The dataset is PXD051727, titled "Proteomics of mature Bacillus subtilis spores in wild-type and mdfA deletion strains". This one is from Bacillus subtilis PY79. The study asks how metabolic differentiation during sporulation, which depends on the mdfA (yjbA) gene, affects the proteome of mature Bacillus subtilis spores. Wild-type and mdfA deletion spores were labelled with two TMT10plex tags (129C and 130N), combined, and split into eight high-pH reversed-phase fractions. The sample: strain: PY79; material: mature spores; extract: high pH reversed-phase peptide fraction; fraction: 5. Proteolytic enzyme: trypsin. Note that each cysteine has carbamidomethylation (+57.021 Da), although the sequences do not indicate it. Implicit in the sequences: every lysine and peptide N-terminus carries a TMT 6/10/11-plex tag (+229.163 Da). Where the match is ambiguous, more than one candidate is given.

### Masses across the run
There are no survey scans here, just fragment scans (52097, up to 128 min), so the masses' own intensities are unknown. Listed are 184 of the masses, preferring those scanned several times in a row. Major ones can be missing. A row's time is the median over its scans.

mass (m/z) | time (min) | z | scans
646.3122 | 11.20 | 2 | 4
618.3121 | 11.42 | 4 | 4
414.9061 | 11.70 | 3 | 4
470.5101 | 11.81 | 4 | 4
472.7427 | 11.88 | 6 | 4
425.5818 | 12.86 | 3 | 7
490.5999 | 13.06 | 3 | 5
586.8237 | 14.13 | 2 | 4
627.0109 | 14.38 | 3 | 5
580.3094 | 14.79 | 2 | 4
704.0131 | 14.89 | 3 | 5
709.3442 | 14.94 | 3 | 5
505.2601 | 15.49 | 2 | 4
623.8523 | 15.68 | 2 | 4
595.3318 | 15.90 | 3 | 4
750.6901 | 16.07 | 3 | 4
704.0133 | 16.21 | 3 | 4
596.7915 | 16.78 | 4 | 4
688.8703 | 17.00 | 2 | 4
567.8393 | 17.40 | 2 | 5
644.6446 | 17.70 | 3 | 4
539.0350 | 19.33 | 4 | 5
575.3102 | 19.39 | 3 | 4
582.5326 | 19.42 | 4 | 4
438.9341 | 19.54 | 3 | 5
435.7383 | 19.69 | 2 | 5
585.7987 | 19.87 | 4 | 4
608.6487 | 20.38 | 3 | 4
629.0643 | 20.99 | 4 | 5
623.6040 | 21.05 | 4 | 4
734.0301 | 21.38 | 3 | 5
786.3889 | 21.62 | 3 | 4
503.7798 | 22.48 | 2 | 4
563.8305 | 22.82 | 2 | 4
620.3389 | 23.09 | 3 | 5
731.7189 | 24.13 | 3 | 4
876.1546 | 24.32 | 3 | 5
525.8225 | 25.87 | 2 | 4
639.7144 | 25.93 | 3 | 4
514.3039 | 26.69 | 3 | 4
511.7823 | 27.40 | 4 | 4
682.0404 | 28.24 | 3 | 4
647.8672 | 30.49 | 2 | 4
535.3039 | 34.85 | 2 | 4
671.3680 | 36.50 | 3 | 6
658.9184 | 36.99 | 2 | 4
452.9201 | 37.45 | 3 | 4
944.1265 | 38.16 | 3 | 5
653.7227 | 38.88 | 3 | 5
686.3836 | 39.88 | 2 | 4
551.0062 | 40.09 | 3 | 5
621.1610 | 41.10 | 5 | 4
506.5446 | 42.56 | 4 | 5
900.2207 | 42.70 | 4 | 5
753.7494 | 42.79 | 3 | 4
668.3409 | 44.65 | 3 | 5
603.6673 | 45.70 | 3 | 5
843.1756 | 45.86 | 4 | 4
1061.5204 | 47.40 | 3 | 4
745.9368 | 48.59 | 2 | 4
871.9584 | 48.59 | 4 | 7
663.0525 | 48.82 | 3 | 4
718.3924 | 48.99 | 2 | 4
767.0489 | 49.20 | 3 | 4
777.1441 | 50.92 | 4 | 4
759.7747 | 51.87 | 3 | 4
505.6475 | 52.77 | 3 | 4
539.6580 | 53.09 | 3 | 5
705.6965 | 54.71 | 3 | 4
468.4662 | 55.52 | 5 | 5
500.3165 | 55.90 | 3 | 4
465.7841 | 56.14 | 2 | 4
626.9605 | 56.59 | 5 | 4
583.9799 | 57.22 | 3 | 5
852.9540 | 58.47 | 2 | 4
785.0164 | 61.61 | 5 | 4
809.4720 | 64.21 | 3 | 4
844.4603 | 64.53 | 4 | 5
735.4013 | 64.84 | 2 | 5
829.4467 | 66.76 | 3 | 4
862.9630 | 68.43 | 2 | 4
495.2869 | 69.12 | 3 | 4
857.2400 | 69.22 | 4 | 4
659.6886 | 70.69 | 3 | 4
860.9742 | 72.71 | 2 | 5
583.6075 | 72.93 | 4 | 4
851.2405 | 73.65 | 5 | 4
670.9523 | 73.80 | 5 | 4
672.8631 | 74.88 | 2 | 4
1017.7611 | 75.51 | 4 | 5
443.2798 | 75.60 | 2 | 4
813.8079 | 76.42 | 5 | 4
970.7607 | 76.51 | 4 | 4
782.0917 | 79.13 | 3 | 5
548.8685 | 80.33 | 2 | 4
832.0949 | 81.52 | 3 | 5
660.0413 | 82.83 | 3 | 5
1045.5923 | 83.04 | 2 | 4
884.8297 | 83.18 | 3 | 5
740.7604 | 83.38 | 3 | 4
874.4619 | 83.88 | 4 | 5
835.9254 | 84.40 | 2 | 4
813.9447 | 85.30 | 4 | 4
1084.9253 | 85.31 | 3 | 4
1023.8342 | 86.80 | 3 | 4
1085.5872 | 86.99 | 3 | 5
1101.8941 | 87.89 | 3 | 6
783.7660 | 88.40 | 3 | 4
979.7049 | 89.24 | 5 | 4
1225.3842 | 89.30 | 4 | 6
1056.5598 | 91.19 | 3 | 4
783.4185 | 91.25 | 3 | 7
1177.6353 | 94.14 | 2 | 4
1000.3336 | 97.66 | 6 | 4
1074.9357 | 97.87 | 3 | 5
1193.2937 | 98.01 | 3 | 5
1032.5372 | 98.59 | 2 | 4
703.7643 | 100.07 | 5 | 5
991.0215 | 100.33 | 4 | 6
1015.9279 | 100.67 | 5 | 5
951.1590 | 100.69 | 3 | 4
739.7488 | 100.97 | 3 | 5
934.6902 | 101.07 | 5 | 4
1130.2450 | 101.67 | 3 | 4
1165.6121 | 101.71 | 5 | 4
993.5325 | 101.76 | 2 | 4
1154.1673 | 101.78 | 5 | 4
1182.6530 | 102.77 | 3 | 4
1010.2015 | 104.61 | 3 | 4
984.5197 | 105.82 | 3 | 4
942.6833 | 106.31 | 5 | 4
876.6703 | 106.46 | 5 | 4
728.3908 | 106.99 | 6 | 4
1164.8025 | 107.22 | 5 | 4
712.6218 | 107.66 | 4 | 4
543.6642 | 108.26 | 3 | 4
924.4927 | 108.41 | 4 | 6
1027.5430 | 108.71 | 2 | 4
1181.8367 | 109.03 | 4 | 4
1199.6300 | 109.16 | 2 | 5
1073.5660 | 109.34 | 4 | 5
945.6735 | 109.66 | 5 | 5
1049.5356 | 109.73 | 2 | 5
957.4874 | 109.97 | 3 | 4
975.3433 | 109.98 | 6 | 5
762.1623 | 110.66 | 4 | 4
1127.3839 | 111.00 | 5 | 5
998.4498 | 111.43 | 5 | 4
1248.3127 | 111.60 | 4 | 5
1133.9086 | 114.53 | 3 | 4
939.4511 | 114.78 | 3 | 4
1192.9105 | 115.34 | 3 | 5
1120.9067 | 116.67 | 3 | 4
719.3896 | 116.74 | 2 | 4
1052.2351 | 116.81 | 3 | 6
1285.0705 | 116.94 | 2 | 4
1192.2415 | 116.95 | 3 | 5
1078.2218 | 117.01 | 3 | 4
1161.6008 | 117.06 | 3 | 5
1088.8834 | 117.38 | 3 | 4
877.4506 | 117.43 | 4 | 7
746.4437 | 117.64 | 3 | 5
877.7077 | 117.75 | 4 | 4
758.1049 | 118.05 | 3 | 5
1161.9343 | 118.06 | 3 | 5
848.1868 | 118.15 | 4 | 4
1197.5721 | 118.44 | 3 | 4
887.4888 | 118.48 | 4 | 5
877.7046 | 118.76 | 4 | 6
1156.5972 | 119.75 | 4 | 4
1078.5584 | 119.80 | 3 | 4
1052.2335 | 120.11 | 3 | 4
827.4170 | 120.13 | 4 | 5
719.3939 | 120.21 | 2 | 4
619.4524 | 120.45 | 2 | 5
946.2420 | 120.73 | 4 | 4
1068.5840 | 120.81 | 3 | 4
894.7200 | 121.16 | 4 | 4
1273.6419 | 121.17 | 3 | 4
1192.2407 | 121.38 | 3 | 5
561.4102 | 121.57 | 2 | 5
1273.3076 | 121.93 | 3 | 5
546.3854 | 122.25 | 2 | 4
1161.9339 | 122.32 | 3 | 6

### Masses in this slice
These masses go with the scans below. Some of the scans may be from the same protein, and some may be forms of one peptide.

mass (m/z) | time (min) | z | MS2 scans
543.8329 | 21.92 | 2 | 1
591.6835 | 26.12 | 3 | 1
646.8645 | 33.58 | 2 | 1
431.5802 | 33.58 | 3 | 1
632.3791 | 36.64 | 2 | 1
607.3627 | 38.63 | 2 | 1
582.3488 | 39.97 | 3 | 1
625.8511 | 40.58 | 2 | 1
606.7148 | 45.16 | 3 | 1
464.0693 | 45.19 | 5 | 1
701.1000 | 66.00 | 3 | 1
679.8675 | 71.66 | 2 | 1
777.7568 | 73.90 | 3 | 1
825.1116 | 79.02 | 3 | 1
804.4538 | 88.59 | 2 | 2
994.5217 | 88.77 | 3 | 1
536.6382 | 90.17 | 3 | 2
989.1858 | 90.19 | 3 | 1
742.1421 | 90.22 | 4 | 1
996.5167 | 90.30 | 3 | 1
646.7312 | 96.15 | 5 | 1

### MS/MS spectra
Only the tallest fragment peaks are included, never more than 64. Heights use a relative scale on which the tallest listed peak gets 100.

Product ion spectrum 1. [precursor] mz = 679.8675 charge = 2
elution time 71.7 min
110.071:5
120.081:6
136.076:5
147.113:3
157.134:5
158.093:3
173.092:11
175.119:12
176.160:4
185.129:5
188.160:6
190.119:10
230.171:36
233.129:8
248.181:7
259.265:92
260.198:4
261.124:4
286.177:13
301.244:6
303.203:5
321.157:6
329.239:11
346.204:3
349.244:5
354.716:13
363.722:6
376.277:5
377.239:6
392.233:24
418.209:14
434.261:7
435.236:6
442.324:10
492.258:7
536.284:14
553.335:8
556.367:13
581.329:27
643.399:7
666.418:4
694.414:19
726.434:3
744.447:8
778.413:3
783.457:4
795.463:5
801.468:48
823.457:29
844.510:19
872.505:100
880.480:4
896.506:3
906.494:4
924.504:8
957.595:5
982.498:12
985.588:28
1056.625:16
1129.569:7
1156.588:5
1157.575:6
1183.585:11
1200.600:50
Assignments:
- y1, 175.119
- y3, 435.236
- y4, 536.284
- y6, 778.413
- y8, 982.498
- b1, 377.239
- b2, 434.261
- b3, 581.329
- b4, 694.414
- b5, 823.457
- b6, 924.504
- y1-17, 158.093
- y2-17, 321.157
- y3-17, 418.209
- b6-18, 906.494
- a1, 349.244
- a3, 553.335
- a4, 666.418
- a5, 795.463
- a6, 896.506
- Imm-F, 120.081
- Imm-Y, 136.076
- cleaved tag, 230.171
Suggested sequence: FGFIETPYR, probability 99%
From: DNA-directed RNA polymerase subunit beta (rpoB, P37870)

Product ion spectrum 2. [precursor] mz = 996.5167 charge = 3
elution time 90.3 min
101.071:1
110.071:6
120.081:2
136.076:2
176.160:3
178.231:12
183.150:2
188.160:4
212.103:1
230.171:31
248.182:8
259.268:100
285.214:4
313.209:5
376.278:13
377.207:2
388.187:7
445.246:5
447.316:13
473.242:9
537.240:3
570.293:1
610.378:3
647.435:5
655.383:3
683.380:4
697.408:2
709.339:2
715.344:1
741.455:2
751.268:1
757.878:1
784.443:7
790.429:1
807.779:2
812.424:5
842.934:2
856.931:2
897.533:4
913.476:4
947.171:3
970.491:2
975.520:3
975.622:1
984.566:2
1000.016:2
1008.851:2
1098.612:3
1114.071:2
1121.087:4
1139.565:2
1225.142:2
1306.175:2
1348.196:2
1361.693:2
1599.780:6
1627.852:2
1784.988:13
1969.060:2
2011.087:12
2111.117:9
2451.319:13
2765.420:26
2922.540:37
Assignments:
- y1, 376.278
- y2, 447.316
- y3, 610.378
- y4, 697.408
- y5, 784.443
- y6, 897.533
- y7, 984.566
- y8, 1098.612
- y17, 2011.087
- y19^2, 1121.087
- y21, 2451.319
- y22^2, 1306.175
- b1, 377.207
- b2, 537.240
- b2-64, 473.242
- b3-64, 570.293
- b4-64, 683.380
- b5-64, 812.424
- b6-64, 913.476
- b13-64, 1599.780
- Imm-Y, 136.076
- cleaved tag, 230.171
Suggested sequence: M(ox)CPIETPEGPNIGLINSLSSYAK with a sodium ion in place of a proton (+21.982 Da); the site is not settled, probability 90%
From: DNA-directed RNA polymerase subunit beta (rpoB, P37870)

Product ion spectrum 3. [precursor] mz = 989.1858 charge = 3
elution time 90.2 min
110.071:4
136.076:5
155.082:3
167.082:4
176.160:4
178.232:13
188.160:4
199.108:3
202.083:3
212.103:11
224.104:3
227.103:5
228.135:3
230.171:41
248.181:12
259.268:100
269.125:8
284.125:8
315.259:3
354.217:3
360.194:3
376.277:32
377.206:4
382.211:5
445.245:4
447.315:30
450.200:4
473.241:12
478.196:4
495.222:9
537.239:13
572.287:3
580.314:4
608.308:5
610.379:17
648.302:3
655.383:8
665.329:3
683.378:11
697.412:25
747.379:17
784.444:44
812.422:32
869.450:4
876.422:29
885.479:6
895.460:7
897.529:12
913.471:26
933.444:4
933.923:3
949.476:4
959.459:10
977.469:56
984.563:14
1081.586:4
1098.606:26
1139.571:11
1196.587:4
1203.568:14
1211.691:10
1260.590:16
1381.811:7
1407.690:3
Against scan 2, this peptide measures about 21.99 Da lighter. Shared peaks include scan 2's y1, y2, y3, y4, y5, y6, y7 and y8.
Assignments:
- y1, 376.277
- y2, 447.315
- y3, 610.379
- y4, 697.412
- y5, 784.444
- y6, 897.529
- y7, 984.563
- y8, 1098.606
- y9, 1211.691
- b1, 377.206
- b2, 537.239
- b4, 747.379
- b5, 876.422
- b6, 977.469
- b8, 1203.568
- b9, 1260.590
- y8-17, 1081.586
- b2-64, 473.241
- b4-64, 683.378
- b5-64, 812.422
- b6-64, 913.471
- b6-18, 959.459
- b8-64, 1139.571
- b9-64, 1196.587
- b11-64, 1407.690
- a6, 949.476
- int GP, 155.082
- int TP, 199.108
- int NS, 202.083
- int PN, 212.103
- int PE, 227.103
- int NI, 228.135
- int GPN, 269.125
- int PEG, 284.125
- int GPNI, 382.211
- int PEGPN, 495.222
- int PEGPNI, 608.308
- Imm-Y, 136.076
- cleaved tag, 230.171
Suggested sequence: M(ox)CPIETPEGPNIGLINSLSSYAK, probability 99%
From: DNA-directed RNA polymerase subunit beta (rpoB, P37870)

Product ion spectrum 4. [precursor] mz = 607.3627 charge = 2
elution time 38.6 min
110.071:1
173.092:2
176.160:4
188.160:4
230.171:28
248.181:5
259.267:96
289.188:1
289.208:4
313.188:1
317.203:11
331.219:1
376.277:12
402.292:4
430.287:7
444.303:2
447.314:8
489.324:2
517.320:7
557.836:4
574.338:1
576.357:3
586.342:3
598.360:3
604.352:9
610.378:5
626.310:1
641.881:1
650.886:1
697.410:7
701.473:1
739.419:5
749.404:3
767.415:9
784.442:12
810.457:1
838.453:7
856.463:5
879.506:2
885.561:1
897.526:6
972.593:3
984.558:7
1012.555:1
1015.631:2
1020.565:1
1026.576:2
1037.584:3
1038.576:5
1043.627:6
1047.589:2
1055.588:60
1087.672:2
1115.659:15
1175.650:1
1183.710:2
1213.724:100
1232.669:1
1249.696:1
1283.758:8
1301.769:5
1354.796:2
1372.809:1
Compared with scan 3, the neutral mass is about 1751.82 Da lighter. Recurring here: that scan's y1, y2, y3, y4, y5 and y6.
Assignments:
- y1, 376.277
- y2, 447.314
- y3, 610.378
- y4, 697.410
- y5, 784.442
- y6, 897.526
- b1, 317.203
- b2, 430.287
- b3, 517.320
- b4, 604.352
- b5, 767.415
- b6, 838.453
- b4-18, 586.342
- b5-18, 749.404
- a1, 289.208
- a2, 402.292
- a3, 489.324
- a4, 576.357
- a5, 739.419
- a6, 810.457
- p-18^2, 598.360
- p, 1213.724
- cleaved tag, 230.171
Suggested sequence: SLSSYAK, probability 99%
From: DNA-directed RNA polymerase subunit beta (rpoB, P37870)

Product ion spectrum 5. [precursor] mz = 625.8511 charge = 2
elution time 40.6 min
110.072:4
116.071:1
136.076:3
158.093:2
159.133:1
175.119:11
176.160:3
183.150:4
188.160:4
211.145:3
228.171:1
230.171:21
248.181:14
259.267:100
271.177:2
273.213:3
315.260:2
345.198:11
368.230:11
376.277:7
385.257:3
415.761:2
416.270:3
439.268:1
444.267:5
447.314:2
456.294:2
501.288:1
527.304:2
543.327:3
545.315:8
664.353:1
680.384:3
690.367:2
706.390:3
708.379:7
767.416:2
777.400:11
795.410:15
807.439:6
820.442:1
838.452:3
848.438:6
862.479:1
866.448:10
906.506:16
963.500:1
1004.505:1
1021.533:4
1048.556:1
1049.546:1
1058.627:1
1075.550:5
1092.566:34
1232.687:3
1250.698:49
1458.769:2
Assignments:
- y1, 175.119
- y3, 385.257
- y4, 456.294
- y5, 543.327
- y6, 706.390
- y7, 807.439
- y8, 906.506
- b1, 345.198
- b2, 444.267
- b3, 545.315
- b4, 708.379
- b5, 795.410
- b6, 866.448
- b7, 963.500
- y1-17, 158.093
- y2-17, 271.177
- y3-17, 368.230
- y4-17, 439.268
- b3-18, 527.304
- b4-18, 690.367
- b5-18, 777.400
- b6-18, 848.438
- a2, 416.270
- a4, 680.384
- a5, 767.416
- a6, 838.452
- p, 1250.698
- Imm-Y, 136.076
- cleaved tag, 230.171
Suggested sequence: DVTYSAPLR, probability 99%
From: DNA-directed RNA polymerase subunit beta (rpoB, P37870)

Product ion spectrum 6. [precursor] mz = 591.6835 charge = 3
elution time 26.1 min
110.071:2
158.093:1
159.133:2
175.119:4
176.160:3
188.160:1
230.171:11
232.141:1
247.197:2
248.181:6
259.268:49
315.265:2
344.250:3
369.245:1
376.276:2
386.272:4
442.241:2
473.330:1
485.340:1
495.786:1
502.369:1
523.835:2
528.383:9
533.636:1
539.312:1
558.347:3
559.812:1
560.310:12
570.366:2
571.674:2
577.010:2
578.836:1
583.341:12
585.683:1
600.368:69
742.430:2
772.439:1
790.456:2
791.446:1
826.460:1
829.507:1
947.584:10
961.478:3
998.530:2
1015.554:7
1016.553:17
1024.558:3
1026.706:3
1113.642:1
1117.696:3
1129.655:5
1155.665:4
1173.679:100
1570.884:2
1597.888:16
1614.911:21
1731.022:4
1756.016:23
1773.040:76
Assignments:
- y1, 175.119
- y2, 232.141
- y7, 947.584
- y9, 1173.679
- b1, 386.272
- b2, 485.340
- b3, 600.368
- b5, 826.460
- y1-17, 158.093
- y6-17, 829.507
- y9-18, 1155.665
- y9-17^2, 578.836
- b3-17, 583.341
- p-18^3, 585.683
- p, 1773.040
- int PETGK, 742.430
- cleaved tag, 230.171
Suggested sequence: RVDPETGKVTGR, probability 99%
From: DNA-directed RNA polymerase subunit beta (rpoB, P37870)

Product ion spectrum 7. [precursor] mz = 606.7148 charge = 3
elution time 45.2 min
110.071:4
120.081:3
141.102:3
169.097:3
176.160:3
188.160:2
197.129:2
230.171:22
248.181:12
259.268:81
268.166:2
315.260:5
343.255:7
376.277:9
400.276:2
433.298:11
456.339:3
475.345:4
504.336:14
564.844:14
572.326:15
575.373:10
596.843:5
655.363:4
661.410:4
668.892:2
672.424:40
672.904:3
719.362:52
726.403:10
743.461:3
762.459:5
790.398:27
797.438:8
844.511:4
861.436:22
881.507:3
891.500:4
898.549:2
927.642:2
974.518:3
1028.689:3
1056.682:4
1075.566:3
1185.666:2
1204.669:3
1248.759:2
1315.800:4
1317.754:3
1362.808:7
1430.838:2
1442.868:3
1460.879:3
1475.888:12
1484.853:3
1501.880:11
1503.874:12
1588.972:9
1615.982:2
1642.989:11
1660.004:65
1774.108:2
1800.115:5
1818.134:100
Assignments:
- y1, 376.277
- y2, 475.345
- y4, 661.410
- y5, 762.459
- y6, 891.500
- y7, 1248.759
- y8, 1362.808
- y9, 1475.888
- b1, 343.255
- b2, 456.339
- b4, 927.642
- b5, 1056.682
- b9, 1442.868
- y8-18^2, 672.904
- a1, 315.260
- a5, 1028.689
- p, 1818.134
- cleaved tag, 230.171
Suggested sequence: LINKETGEVK, probability 90%
From: DNA-directed RNA polymerase subunit beta (rpoB, P37870)

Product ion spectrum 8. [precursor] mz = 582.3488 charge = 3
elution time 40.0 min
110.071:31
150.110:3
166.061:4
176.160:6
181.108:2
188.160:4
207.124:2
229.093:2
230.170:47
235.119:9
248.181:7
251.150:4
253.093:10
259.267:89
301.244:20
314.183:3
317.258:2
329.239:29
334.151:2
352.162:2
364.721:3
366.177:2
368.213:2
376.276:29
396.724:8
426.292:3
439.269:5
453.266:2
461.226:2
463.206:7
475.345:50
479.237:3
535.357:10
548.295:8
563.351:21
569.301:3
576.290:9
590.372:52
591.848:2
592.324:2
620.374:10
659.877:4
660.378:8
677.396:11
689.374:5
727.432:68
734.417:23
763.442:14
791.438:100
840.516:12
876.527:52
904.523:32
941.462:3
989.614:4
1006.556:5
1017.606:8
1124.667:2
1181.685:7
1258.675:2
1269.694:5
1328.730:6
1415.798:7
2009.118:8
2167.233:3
Assignments:
- y1, 376.276
- y2, 475.345
- y3, 590.372
- y4, 727.432
- y5, 840.516
- y9, 1124.667
- y10, 1181.685
- y11^2, 659.877
- y12, 1415.798
- b1, 329.239
- b2, 426.292
- b3, 563.351
- b4, 620.374
- b5, 677.396
- b6, 734.417
- b7, 791.438
- b8, 904.523
- b9, 1017.606
- b11, 1269.694
- a1, 301.244
- a3, 535.357
- a7, 763.442
- a8, 876.527
- a9, 989.614
- int PH-28, 207.124
- int GGGG, 229.093
- int PH, 235.119
- int IH, 251.150
- int HD, 253.093
- int HDV, 352.162
- int IHD, 366.177
- int PHGGGG, 463.206
- Imm-H, 110.071
- cleaved tag, 230.170
- y11^2 isotope, 660.378
Suggested sequence: VPHGGGGIIHDVK with an M+1 precursor, probability 99%
From: DNA-directed RNA polymerase subunit beta (rpoB, P37870)

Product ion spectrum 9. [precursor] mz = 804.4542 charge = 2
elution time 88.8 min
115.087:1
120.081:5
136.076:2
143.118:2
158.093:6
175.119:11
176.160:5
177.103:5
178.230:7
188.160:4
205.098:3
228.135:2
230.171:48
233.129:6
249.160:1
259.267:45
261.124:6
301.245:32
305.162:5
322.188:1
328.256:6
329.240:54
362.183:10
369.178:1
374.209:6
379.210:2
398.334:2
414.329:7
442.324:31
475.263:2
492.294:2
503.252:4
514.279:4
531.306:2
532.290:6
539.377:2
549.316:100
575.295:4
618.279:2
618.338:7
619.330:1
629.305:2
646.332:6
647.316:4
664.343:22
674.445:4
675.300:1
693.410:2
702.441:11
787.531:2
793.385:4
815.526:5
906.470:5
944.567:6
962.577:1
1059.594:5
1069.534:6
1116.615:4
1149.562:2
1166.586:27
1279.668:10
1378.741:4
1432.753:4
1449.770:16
Assignments:
- y1, 175.119
- y2, 322.188
- y3, 379.210
- y4, 492.294
- y5, 549.316
- y6, 664.343
- y7, 793.385
- y8, 906.470
- y9, 1069.534
- y10, 1166.586
- y11, 1279.668
- b1, 329.240
- b2, 442.324
- b3, 539.377
- b4, 702.441
- b5, 815.526
- b6, 944.567
- b7, 1059.594
- b8, 1116.615
- y1-17, 158.093
- y2-17, 305.162
- y3-17, 362.183
- y4-17, 475.263
- y5-17, 532.290
- y6-17, 647.316
- y10-17, 1149.562
- a1, 301.245
- a2, 414.329
- a4, 674.445
- a5, 787.531
- int GF-28, 177.103
- int GF, 205.098
- int GIG, 228.135
- int PY-28, 233.129
- int PY, 261.124
- int LPY, 374.209
- int PYLE, 503.252
- int PYLEN(deam), 618.279
- int PYLEN(deam)G, 675.300
- Imm-F, 120.081
- Imm-Y, 136.076
- cleaved tag, 230.171
Suggested sequence: VLPYLEN(deam)GIGFR, probability 99%
From: DNA-directed RNA polymerase subunit beta (rpoB, P37870)

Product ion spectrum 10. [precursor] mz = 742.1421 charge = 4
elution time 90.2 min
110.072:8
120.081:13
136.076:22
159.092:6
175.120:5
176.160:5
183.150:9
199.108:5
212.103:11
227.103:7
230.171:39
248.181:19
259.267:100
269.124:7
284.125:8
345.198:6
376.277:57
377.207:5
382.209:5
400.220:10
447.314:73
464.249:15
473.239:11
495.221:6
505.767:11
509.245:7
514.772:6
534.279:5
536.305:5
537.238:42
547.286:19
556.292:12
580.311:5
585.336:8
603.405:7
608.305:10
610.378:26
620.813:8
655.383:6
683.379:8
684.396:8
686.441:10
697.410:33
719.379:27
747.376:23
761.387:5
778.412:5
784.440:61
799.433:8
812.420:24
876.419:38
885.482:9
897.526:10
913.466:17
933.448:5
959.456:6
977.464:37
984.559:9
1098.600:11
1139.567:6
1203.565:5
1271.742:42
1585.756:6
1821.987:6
The same neutral mass as scan 3, in a different charge state and at about the same time. The peaks in common include that scan's y1, y2, y3, y4, y5, y6, y7 and y8.
Assignments:
- y1, 376.277
- y2, 447.314
- y3, 610.378
- y4, 697.410
- y5, 784.440
- y6, 897.526
- y7, 984.559
- y8, 1098.600
- b1, 377.207
- b2, 537.238
- b4, 747.376
- b5, 876.419
- b6, 977.464
- b8, 1203.565
- b2-64, 473.239
- b4-64, 683.379
- b5-64, 812.420
- b6-64, 913.466
- b6-18, 959.456
- b8-64, 1139.567
- a2, 509.245
- a4, 719.379
- int TP, 199.108
- int PN, 212.103
- int PE, 227.103
- int GPN, 269.124
- int PEG, 284.125
- int GPNI, 382.209
- int PEGPN, 495.221
- int PEGPNI, 608.305
- Imm-Y, 136.076
- cleaved tag, 230.171
Suggested sequence: M(ox)CPIETPEGPNIGLINSLSSYAK, probability 99%
From: DNA-directed RNA polymerase subunit beta (rpoB, P37870)

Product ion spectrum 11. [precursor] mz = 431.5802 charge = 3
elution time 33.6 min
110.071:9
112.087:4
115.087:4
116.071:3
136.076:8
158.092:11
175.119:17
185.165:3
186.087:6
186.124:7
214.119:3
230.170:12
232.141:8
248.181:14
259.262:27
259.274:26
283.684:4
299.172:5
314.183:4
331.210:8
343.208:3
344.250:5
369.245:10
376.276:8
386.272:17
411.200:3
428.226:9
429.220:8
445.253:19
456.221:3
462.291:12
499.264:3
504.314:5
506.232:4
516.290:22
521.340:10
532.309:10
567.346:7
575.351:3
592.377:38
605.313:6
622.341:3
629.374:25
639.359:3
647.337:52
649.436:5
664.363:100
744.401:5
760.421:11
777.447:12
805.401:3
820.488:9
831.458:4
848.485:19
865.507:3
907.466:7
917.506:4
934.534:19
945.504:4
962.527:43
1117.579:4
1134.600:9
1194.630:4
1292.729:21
Assignments:
- y1, 175.119
- y2, 232.141
- y3, 331.210
- y4, 445.253
- y5, 516.290
- y6, 629.374
- y7, 744.401
- y8, 907.466
- b1, 386.272
- b3, 664.363
- b4, 777.447
- b5, 848.485
- b6, 962.527
- y1-17, 158.092
- y3-17, 314.183
- y4-17, 428.226
- y5-17, 499.264
- b2-17, 532.309
- b3-17, 647.337
- b4-17, 760.421
- b5-17, 831.458
- b6-17, 945.504
- a2, 521.340
- a5, 820.488
- a6, 934.534
- p, 1292.729
- int AN, 186.087
- int NV-28, 186.124
- int NV, 214.119
- int LAN, 299.172
- Imm-R-17, 112.087
- Imm-Y, 136.076
- cleaved tag, 230.170
Suggested sequence: RYDLANVGR, probability 99%
From: DNA-directed RNA polymerase subunit beta (rpoB, P37870)

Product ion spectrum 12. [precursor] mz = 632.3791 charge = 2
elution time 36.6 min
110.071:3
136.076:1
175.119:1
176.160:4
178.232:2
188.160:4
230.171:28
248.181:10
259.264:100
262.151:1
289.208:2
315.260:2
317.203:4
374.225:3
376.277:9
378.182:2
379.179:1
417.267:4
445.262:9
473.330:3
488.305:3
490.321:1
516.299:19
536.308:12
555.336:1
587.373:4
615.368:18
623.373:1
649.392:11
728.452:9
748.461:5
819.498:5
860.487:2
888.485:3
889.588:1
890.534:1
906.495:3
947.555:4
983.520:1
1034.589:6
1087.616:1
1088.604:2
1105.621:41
Assignments:
- y1, 376.277
- y2, 536.308
- y3, 649.392
- y4, 748.461
- y5, 819.498
- y6, 890.534
- y7, 947.555
- b1, 317.203
- b2, 374.225
- b3, 445.262
- b4, 516.299
- b5, 615.368
- b6, 728.452
- b7, 888.485
- a1, 289.208
- a3, 417.267
- a4, 488.305
- a5, 587.373
- a7, 860.487
- p-18^2, 623.373
- cleaved tag, 230.171
Suggested sequence: SGAAVICK, probability 99%
From: DNA-directed RNA polymerase subunit beta (rpoB, P37870)

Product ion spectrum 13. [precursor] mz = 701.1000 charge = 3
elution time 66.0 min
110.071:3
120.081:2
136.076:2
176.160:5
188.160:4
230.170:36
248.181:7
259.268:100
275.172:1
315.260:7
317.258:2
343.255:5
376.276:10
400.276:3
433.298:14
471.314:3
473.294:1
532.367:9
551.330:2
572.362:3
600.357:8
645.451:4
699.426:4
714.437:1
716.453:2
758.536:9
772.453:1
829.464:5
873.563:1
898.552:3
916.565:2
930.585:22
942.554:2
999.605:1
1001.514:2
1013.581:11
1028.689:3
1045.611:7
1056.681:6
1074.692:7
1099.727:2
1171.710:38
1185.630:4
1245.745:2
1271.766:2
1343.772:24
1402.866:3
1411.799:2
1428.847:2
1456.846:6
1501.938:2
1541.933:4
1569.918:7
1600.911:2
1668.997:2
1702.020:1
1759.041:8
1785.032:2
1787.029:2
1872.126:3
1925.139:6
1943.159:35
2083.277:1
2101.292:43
Assignments:
- y1, 376.276
- y2, 433.298
- y3, 532.367
- y4, 645.451
- y5, 758.536
- y6, 873.563
- y7, 930.585
- y8, 1045.611
- y9, 1402.866
- y10, 1501.938
- y12, 1702.020
- y13, 1759.041
- b1, 343.255
- b2, 400.276
- b3, 471.314
- b4, 600.357
- b5, 699.426
- b6, 1056.681
- b7, 1171.710
- b9, 1343.772
- b10, 1456.846
- b11, 1569.918
- b12, 1668.997
- a1, 315.260
- a4, 572.362
- a6, 1028.689
- a10, 1428.847
- a11, 1541.933
- p, 2101.292
- cleaved tag, 230.170
Suggested sequence: IGAEVKDGDLLVGK, probability 99%
From: DNA-directed RNA polymerase subunit beta (rpoB, P37870)

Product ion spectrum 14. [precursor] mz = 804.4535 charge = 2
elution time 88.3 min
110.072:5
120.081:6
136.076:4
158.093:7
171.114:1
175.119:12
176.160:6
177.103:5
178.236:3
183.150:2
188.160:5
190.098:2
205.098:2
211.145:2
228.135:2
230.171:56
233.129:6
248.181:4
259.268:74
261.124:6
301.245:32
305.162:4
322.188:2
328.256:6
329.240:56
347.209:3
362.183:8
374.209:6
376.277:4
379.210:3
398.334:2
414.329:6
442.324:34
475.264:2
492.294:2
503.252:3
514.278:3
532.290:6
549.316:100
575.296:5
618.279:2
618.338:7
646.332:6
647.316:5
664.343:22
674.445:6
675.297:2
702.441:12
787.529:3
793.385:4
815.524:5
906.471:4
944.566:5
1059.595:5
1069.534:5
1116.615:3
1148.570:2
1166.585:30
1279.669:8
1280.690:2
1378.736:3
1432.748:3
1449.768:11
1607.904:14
Same precursor as scan 9. Shared peaks include that scan's y4, y5, y6, y7, y8, y9, y10 and y11.
Assignments:
- y1, 175.119
- y2, 322.188
- y3, 379.210
- y4, 492.294
- y5, 549.316
- y6, 664.343
- y7, 793.385
- y8, 906.471
- y9, 1069.534
- y10, 1166.585
- y11, 1279.669
- b1, 329.240
- b2, 442.324
- b4, 702.441
- b5, 815.524
- b6, 944.566
- b7, 1059.595
- b8, 1116.615
- y1-17, 158.093
- y2-17, 305.162
- y3-17, 362.183
- y4-17, 475.264
- y5-17, 532.290
- y6-17, 647.316
- y10-18, 1148.570
- a1, 301.245
- a2, 414.329
- a4, 674.445
- a5, 787.529
- p, 1607.904
- int GI, 171.114
- int GF-28, 177.103
- int LP-28, 183.150
- int GF, 205.098
- int LP, 211.145
- int GIG, 228.135
- int PY-28, 233.129
- int PY, 261.124
- int LPY, 374.209
- int PYLE, 503.252
- int PYLEN(deam), 618.279
- int PYLEN(deam)G, 675.297
- Imm-F, 120.081
- Imm-Y, 136.076
- cleaved tag, 230.171
Suggested sequence: VLPYLEN(deam)GIGFR, probability 99%
From: DNA-directed RNA polymerase subunit beta (rpoB, P37870)

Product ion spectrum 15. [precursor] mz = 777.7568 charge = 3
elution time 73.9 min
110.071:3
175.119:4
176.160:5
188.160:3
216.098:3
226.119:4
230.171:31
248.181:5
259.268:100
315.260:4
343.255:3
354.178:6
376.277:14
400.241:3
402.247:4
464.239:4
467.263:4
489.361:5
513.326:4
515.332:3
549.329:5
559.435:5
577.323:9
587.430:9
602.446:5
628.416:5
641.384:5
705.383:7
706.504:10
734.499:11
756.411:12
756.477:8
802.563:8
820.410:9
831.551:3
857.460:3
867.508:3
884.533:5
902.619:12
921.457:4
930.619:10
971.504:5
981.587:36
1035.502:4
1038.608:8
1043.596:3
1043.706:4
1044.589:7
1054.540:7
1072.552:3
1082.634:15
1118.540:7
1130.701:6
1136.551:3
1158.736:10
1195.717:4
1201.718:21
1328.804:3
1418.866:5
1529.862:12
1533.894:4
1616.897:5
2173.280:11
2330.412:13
Assignments:
- y1, 175.119
- y3, 402.247
- y4, 515.332
- y5, 628.416
- y6, 756.477
- y7, 884.533
- y8, 981.587
- y9, 1082.634
- y10, 1195.717
- b2, 464.239
- b3, 577.323
- b4, 705.383
- b5, 820.410
- b6, 921.457
- b7, 1035.502
- b8, 1136.551
- y7-17, 867.508
- b2-64, 400.241
- b3-64, 513.326
- b4-64, 641.384
- b5-64, 756.411
- b6-64, 857.460
- b7-64, 971.504
- b8-64, 1072.552
- b8-18, 1118.540
- a3, 549.329
- int PQQ, 354.178
- int PQQL, 467.263
- cleaved tag, 230.171
Suggested sequence: M(ox)SIQDTNTITPQQLINIR, probability 99%
From: DNA-directed RNA polymerase subunit beta (rpoB, P37870)

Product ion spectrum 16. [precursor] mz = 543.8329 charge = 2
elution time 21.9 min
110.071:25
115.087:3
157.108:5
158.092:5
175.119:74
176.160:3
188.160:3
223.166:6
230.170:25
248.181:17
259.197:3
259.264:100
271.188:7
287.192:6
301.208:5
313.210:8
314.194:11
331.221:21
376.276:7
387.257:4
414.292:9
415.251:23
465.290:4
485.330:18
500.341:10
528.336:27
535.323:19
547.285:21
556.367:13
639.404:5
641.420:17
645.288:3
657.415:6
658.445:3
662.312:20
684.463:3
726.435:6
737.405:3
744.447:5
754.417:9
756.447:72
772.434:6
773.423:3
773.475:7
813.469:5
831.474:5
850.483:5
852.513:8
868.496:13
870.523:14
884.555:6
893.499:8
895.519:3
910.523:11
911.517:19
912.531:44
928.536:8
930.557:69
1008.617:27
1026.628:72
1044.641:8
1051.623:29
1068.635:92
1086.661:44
Assignments:
- y1, 175.119
- y2, 331.221
- b1, 287.192
- b2, 415.251
- b3, 528.336
- b4, 641.420
- b5, 756.447
- y1-18, 157.108
- y1-17, 158.092
- y2-18, 313.210
- y2-17, 314.194
- b6-17, 895.519
- a1, 259.197
- a2, 387.257
- a3, 500.341
- p-17^2, 535.323
- p, 1086.661
- cleaved tag, 230.170
Suggested sequence: GQILDRR, probability 98%
From: DNA-directed RNA polymerase subunit beta (rpoB, P37870)

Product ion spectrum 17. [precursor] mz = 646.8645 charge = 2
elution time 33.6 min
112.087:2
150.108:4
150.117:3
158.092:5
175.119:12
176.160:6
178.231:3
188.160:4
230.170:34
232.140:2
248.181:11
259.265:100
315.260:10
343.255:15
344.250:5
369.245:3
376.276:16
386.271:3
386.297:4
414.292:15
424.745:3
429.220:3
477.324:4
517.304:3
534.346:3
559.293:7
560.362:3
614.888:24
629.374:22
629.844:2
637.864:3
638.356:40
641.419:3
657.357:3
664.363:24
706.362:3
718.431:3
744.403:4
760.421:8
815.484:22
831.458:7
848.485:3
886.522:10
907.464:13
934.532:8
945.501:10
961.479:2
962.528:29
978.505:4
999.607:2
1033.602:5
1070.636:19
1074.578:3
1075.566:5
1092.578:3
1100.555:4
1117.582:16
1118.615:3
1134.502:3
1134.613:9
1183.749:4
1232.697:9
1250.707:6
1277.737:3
The same neutral mass as scan 11, at another charge and at about the same time. The peaks in common include scan 11's b3, b5, b6, y1, y2, y6, y7 and y8.
Assignments:
- y1, 175.119
- y2, 232.140
- y6, 629.374
- y7, 744.403
- y8, 907.464
- b1, 386.271
- b3, 664.363
- b5, 848.485
- b5^2, 424.745
- b6, 962.528
- b8, 1118.615
- y1-17, 158.092
- b4-17, 760.421
- b5-17, 831.458
- b6-17, 945.501
- a6, 934.532
- p-18^2, 637.864
- p-17^2, 638.356
- Imm-R-17, 112.087
- cleaved tag, 230.170
Suggested sequence: RYDLANVGR, probability 99%
From: DNA-directed RNA polymerase subunit beta (rpoB, P37870)

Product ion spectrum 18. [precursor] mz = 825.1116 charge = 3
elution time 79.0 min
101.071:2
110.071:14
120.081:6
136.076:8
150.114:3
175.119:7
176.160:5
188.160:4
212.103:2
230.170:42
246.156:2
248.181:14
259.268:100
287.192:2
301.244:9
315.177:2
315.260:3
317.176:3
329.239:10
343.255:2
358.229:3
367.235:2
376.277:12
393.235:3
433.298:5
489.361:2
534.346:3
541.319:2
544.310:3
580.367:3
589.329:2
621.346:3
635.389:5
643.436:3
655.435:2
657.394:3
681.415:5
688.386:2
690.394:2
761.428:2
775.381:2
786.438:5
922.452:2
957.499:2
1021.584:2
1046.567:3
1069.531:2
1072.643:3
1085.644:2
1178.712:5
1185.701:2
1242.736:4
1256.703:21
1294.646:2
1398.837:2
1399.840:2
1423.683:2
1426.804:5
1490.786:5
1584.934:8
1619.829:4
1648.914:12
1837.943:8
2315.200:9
Assignments:
- y1, 175.119
- y5, 635.389
- y8, 1178.712
- b1, 287.192
- b2, 358.229
- b3, 544.310
- b4, 657.394
- b5, 786.438
- b12, 1837.943
- Imm-Y, 136.076
- cleaved tag, 230.170
Suggested sequence: GAWLEYETDAKDVVYVR with an M+1 precursor, probability 90%
From: DNA-directed RNA polymerase subunit beta (rpoB, P37870)

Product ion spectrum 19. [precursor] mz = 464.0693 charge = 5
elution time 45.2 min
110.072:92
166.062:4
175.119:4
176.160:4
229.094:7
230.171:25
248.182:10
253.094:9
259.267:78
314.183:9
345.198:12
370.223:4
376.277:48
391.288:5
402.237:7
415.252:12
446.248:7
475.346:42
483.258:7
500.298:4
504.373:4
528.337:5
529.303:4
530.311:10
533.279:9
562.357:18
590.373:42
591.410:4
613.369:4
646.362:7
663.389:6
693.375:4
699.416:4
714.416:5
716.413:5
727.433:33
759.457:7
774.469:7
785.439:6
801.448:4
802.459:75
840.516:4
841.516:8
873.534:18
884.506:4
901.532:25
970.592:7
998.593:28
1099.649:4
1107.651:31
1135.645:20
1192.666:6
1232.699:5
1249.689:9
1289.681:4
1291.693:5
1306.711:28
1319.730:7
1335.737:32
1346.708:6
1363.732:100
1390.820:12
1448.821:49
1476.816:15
Assignments:
- y1, 376.277
- y2, 475.346
- y3, 590.373
- y4, 727.433
- y5, 840.516
- b1, 345.198
- b2, 446.248
- b3, 533.279
- b4, 646.362
- b5, 802.459
- b6, 901.532
- b7, 998.593
- b8, 1135.645
- b9, 1192.666
- b10, 1249.689
- b11, 1306.711
- b12, 1363.732
- b13, 1476.816
- b5-17, 785.439
- b6-17, 884.506
- b11-17, 1289.681
- b12-17, 1346.708
- a5, 774.469
- a6, 873.534
- a7, 970.592
- a8, 1107.651
- a12, 1335.737
- a13, 1448.821
- int GGGG, 229.094
- int HD, 253.094
- Imm-H, 110.072
- cleaved tag, 230.171
Suggested sequence: DTSLRVPHGGGGIIHDVK, probability 99%
From: DNA-directed RNA polymerase subunit beta (rpoB, P37870)

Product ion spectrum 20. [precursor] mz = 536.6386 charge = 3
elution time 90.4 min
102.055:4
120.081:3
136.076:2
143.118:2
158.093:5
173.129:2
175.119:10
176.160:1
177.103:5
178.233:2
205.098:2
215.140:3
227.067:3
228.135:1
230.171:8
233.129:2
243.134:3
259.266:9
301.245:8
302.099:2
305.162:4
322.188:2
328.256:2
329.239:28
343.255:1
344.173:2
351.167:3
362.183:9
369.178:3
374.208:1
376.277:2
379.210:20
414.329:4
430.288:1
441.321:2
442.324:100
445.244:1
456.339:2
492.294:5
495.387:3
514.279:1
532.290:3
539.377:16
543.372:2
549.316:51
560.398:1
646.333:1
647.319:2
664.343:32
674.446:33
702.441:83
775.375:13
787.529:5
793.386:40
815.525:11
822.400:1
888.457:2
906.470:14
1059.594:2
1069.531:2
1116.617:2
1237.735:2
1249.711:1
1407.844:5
Same neutral mass as scan 9, in a different charge state, but 2 min later. The peaks in common include scan 9's y2, y3, y4, y5, y6, y7, y8 and y9.
Assignments:
- y1, 175.119
- y2, 322.188
- y3, 379.210
- y4, 492.294
- y5, 549.316
- y6, 664.343
- y7, 793.386
- y8, 906.470
- y9, 1069.531
- b1, 329.239
- b2, 442.324
- b3, 539.377
- b4, 702.441
- b5, 815.525
- b7, 1059.594
- b8, 1116.617
- y1-17, 158.093
- y2-17, 305.162
- y3-17, 362.183
- y5-17, 532.290
- y6-17, 647.319
- y7-18, 775.375
- y8-18, 888.457
- a1, 301.245
- a2, 414.329
- a4, 674.446
- a5, 787.529
- int GF-28, 177.103
- int GF, 205.098
- int LE-28, 215.140
- int GIG, 228.135
- int LE, 243.134
- int EN(deam)G, 302.099
- int LPY, 374.208
- Imm-E, 102.055
- Imm-F, 120.081
- Imm-Y, 136.076
- cleaved tag, 230.171
Suggested sequence: VLPYLEN(deam)GIGFR, probability 99%
From: DNA-directed RNA polymerase subunit beta (rpoB, P37870)

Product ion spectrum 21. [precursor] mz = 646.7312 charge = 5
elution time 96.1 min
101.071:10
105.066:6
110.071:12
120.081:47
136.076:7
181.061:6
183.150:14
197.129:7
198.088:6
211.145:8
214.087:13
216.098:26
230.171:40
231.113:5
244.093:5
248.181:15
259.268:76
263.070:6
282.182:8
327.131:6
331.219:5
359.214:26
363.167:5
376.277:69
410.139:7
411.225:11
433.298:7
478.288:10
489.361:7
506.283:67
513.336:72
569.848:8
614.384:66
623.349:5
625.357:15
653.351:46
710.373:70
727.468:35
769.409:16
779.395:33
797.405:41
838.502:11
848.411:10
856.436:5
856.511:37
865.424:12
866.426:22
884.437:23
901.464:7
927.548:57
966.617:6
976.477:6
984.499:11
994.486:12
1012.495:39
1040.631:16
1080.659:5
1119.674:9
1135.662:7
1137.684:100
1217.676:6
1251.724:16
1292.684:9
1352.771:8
Assignments:
- y1, 376.277
- y2, 513.336
- y3, 614.384
- y4, 727.468
- y5, 856.511
- y6, 927.548
- y7, 1040.631
- y8, 1137.684
- y9, 1251.724
- y10, 1352.771
- b1, 359.214
- b2, 506.283
- b3, 653.351
- b4, 710.373
- b5, 797.405
- b6, 884.437
- b7, 1012.495
- y5-18, 838.502
- y8-18, 1119.674
- b5-18, 779.395
- b6-18, 866.426
- b7-18, 994.486
- a1, 331.219
- a2, 478.288
- a3, 625.357
- a5, 769.409
- a6, 856.436
- a7, 984.499
- int PL-28, 183.150
- int SQ-18, 198.088
- int PL, 211.145
- int SQ, 216.098
- int DQ, 244.093
- int M(ox)D, 263.070
- int PLA, 282.182
- int SQF, 363.167
- int FM(ox)D, 410.139
- int PLAE, 411.225
- Imm-Q, 101.071
- Imm-H, 110.071
- Imm-F, 120.081
- cleaved tag, 230.171
Suggested sequence: EFFGSSQLSQFM(ox)DQTNPLAELTHK, probability 99%
From: DNA-directed RNA polymerase subunit beta (rpoB, P37870)

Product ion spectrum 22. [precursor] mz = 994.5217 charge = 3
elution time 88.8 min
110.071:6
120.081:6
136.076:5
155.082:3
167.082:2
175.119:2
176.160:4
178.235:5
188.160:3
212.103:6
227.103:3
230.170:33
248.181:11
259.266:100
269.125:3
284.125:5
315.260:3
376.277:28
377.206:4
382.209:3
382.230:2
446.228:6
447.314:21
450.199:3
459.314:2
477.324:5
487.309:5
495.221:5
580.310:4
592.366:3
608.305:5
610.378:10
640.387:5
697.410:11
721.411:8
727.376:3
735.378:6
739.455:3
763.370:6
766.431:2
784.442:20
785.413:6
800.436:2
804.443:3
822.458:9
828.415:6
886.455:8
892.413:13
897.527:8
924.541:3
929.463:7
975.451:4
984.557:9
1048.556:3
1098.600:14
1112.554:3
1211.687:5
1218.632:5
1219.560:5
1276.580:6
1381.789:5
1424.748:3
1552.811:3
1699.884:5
Compared with scan 10, the neutral mass is about 16.00 Da heavier. Shared peaks include that scan's y1, y2, y3, y4, y5, y6, y7 and y8. Shifted by that mass: scan 10's b4 to 763.370, b5 to 892.413, b8 to 1219.560.
Assignments:
- y1, 376.277
- y2, 447.314
- y3, 610.378
- y4, 697.410
- y5, 784.442
- y6, 897.527
- y7, 984.557
- y8, 1098.600
- y9, 1211.687
- y11, 1381.789
- b1, 377.206
- b4, 763.370
- b5, 892.413
- b8, 1219.560
- b9, 1276.580
- y3-18, 592.366
- y5-18, 766.431
- b5-64, 828.415
- b6-64, 929.463
- b6-18, 975.451
- a4, 735.378
- int GPN, 269.125
- int PEG, 284.125
- int GPNI, 382.209
- int PEGPN, 495.221
- int PEGPNI, 608.305
- Imm-Y, 136.076
- cleaved tag, 230.170
Suggested sequence: M(ox)CP(ox)IETPEGPNIGLINSLSSYAK, probability 75%
From: DNA-directed RNA polymerase subunit beta (rpoB, P37870), if the peptide is right

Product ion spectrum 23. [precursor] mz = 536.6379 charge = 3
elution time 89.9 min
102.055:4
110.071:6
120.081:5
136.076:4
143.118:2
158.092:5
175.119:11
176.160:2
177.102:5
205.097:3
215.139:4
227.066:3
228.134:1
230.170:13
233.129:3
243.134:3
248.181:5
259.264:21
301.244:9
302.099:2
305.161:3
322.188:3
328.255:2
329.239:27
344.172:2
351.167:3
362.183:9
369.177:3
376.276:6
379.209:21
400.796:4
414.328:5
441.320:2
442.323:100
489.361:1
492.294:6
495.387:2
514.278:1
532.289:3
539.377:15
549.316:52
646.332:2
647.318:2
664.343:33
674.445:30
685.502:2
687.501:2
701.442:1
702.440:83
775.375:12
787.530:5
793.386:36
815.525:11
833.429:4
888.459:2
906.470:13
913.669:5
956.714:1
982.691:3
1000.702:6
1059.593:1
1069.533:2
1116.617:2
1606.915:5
Same neutral mass as scan 14, in a different charge state, but 2 min later. Recurring here: scan 14's y2, y3, y4, y5, y6, y7, y8 and y9.
Assignments:
- y1, 175.119
- y2, 322.188
- y3, 379.209
- y4, 492.294
- y5, 549.316
- y6, 664.343
- y7, 793.386
- y8, 906.470
- y9, 1069.533
- b1, 329.239
- b2, 442.323
- b3, 539.377
- b4, 702.440
- b5, 815.525
- b7, 1059.593
- b8, 1116.617
- y1-17, 158.092
- y2-17, 305.161
- y3-17, 362.183
- y5-17, 532.289
- y6-17, 647.318
- y7-18, 775.375
- y8-18, 888.459
- a1, 301.244
- a2, 414.328
- a4, 674.445
- a5, 787.530
- int GF-28, 177.102
- int GF, 205.097
- int LE-28, 215.139
- int GIG, 228.134
- int LE, 243.134
- int EN(deam)G, 302.099
- Imm-E, 102.055
- Imm-F, 120.081
- Imm-Y, 136.076
- cleaved tag, 230.170
Suggested sequence: VLPYLEN(deam)GIGFR, probability 99%
From: DNA-directed RNA polymerase subunit beta (rpoB, P37870)

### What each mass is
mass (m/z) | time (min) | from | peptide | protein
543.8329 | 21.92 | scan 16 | GQILDRR | rpoB
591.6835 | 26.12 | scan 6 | RVDPETGKVTGR | rpoB
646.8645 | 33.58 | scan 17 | RYDLANVGR | rpoB
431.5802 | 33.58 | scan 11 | RYDLANVGR | rpoB
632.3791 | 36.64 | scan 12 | SGAAVICK | rpoB
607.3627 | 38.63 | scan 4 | SLSSYAK | rpoB
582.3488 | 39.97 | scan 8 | VPHGGGGIIHDVK with an M+1 precursor | rpoB
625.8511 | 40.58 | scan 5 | DVTYSAPLR | rpoB
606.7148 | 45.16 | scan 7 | LINKETGEVK | rpoB
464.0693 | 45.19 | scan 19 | DTSLRVPHGGGGIIHDVK | rpoB
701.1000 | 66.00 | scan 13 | IGAEVKDGDLLVGK | rpoB
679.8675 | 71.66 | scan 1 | FGFIETPYR | rpoB
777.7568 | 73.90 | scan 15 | M(ox)SIQDTNTITPQQLINIR | rpoB
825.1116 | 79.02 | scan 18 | GAWLEYETDAKDVVYVR with an M+1 precursor | rpoB
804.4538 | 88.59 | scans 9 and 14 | VLPYLEN(deam)GIGFR | rpoB
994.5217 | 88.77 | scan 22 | M(ox)CP(ox)IETPEGPNIGLINSLSSYAK (uncertain) | rpoB, if the peptide is right
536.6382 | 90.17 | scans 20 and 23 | VLPYLEN(deam)GIGFR | rpoB
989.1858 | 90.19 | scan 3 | M(ox)CPIETPEGPNIGLINSLSSYAK | rpoB
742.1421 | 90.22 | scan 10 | M(ox)CPIETPEGPNIGLINSLSSYAK | rpoB
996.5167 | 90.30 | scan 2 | M(ox)CPIETPEGPNIGLINSLSSYAK plus a sodium ion in place of a proton (+21.982 Da), site not determined | rpoB
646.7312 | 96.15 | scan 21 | EFFGSSQLSQFM(ox)DQTNPLAELTHK | rpoB

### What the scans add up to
- Scans 1, 2, 3, 4, 5, 6, 7, 8, 9, 10, 11, 12, 13, 14, 15, 16, 17, 18, 19, 20, 21 and 23: 16 peptides of DNA-directed RNA polymerase subunit beta (rpoB, P37870). These scans cover residues 85-93, 98-107, 167-183, 264-272, 307-313, 318-329, 435-452, 460-483, 514-536, 540-560, 670-677, 832-845 and 874-891 of its 1193 residues. Scan 22 may belong here too.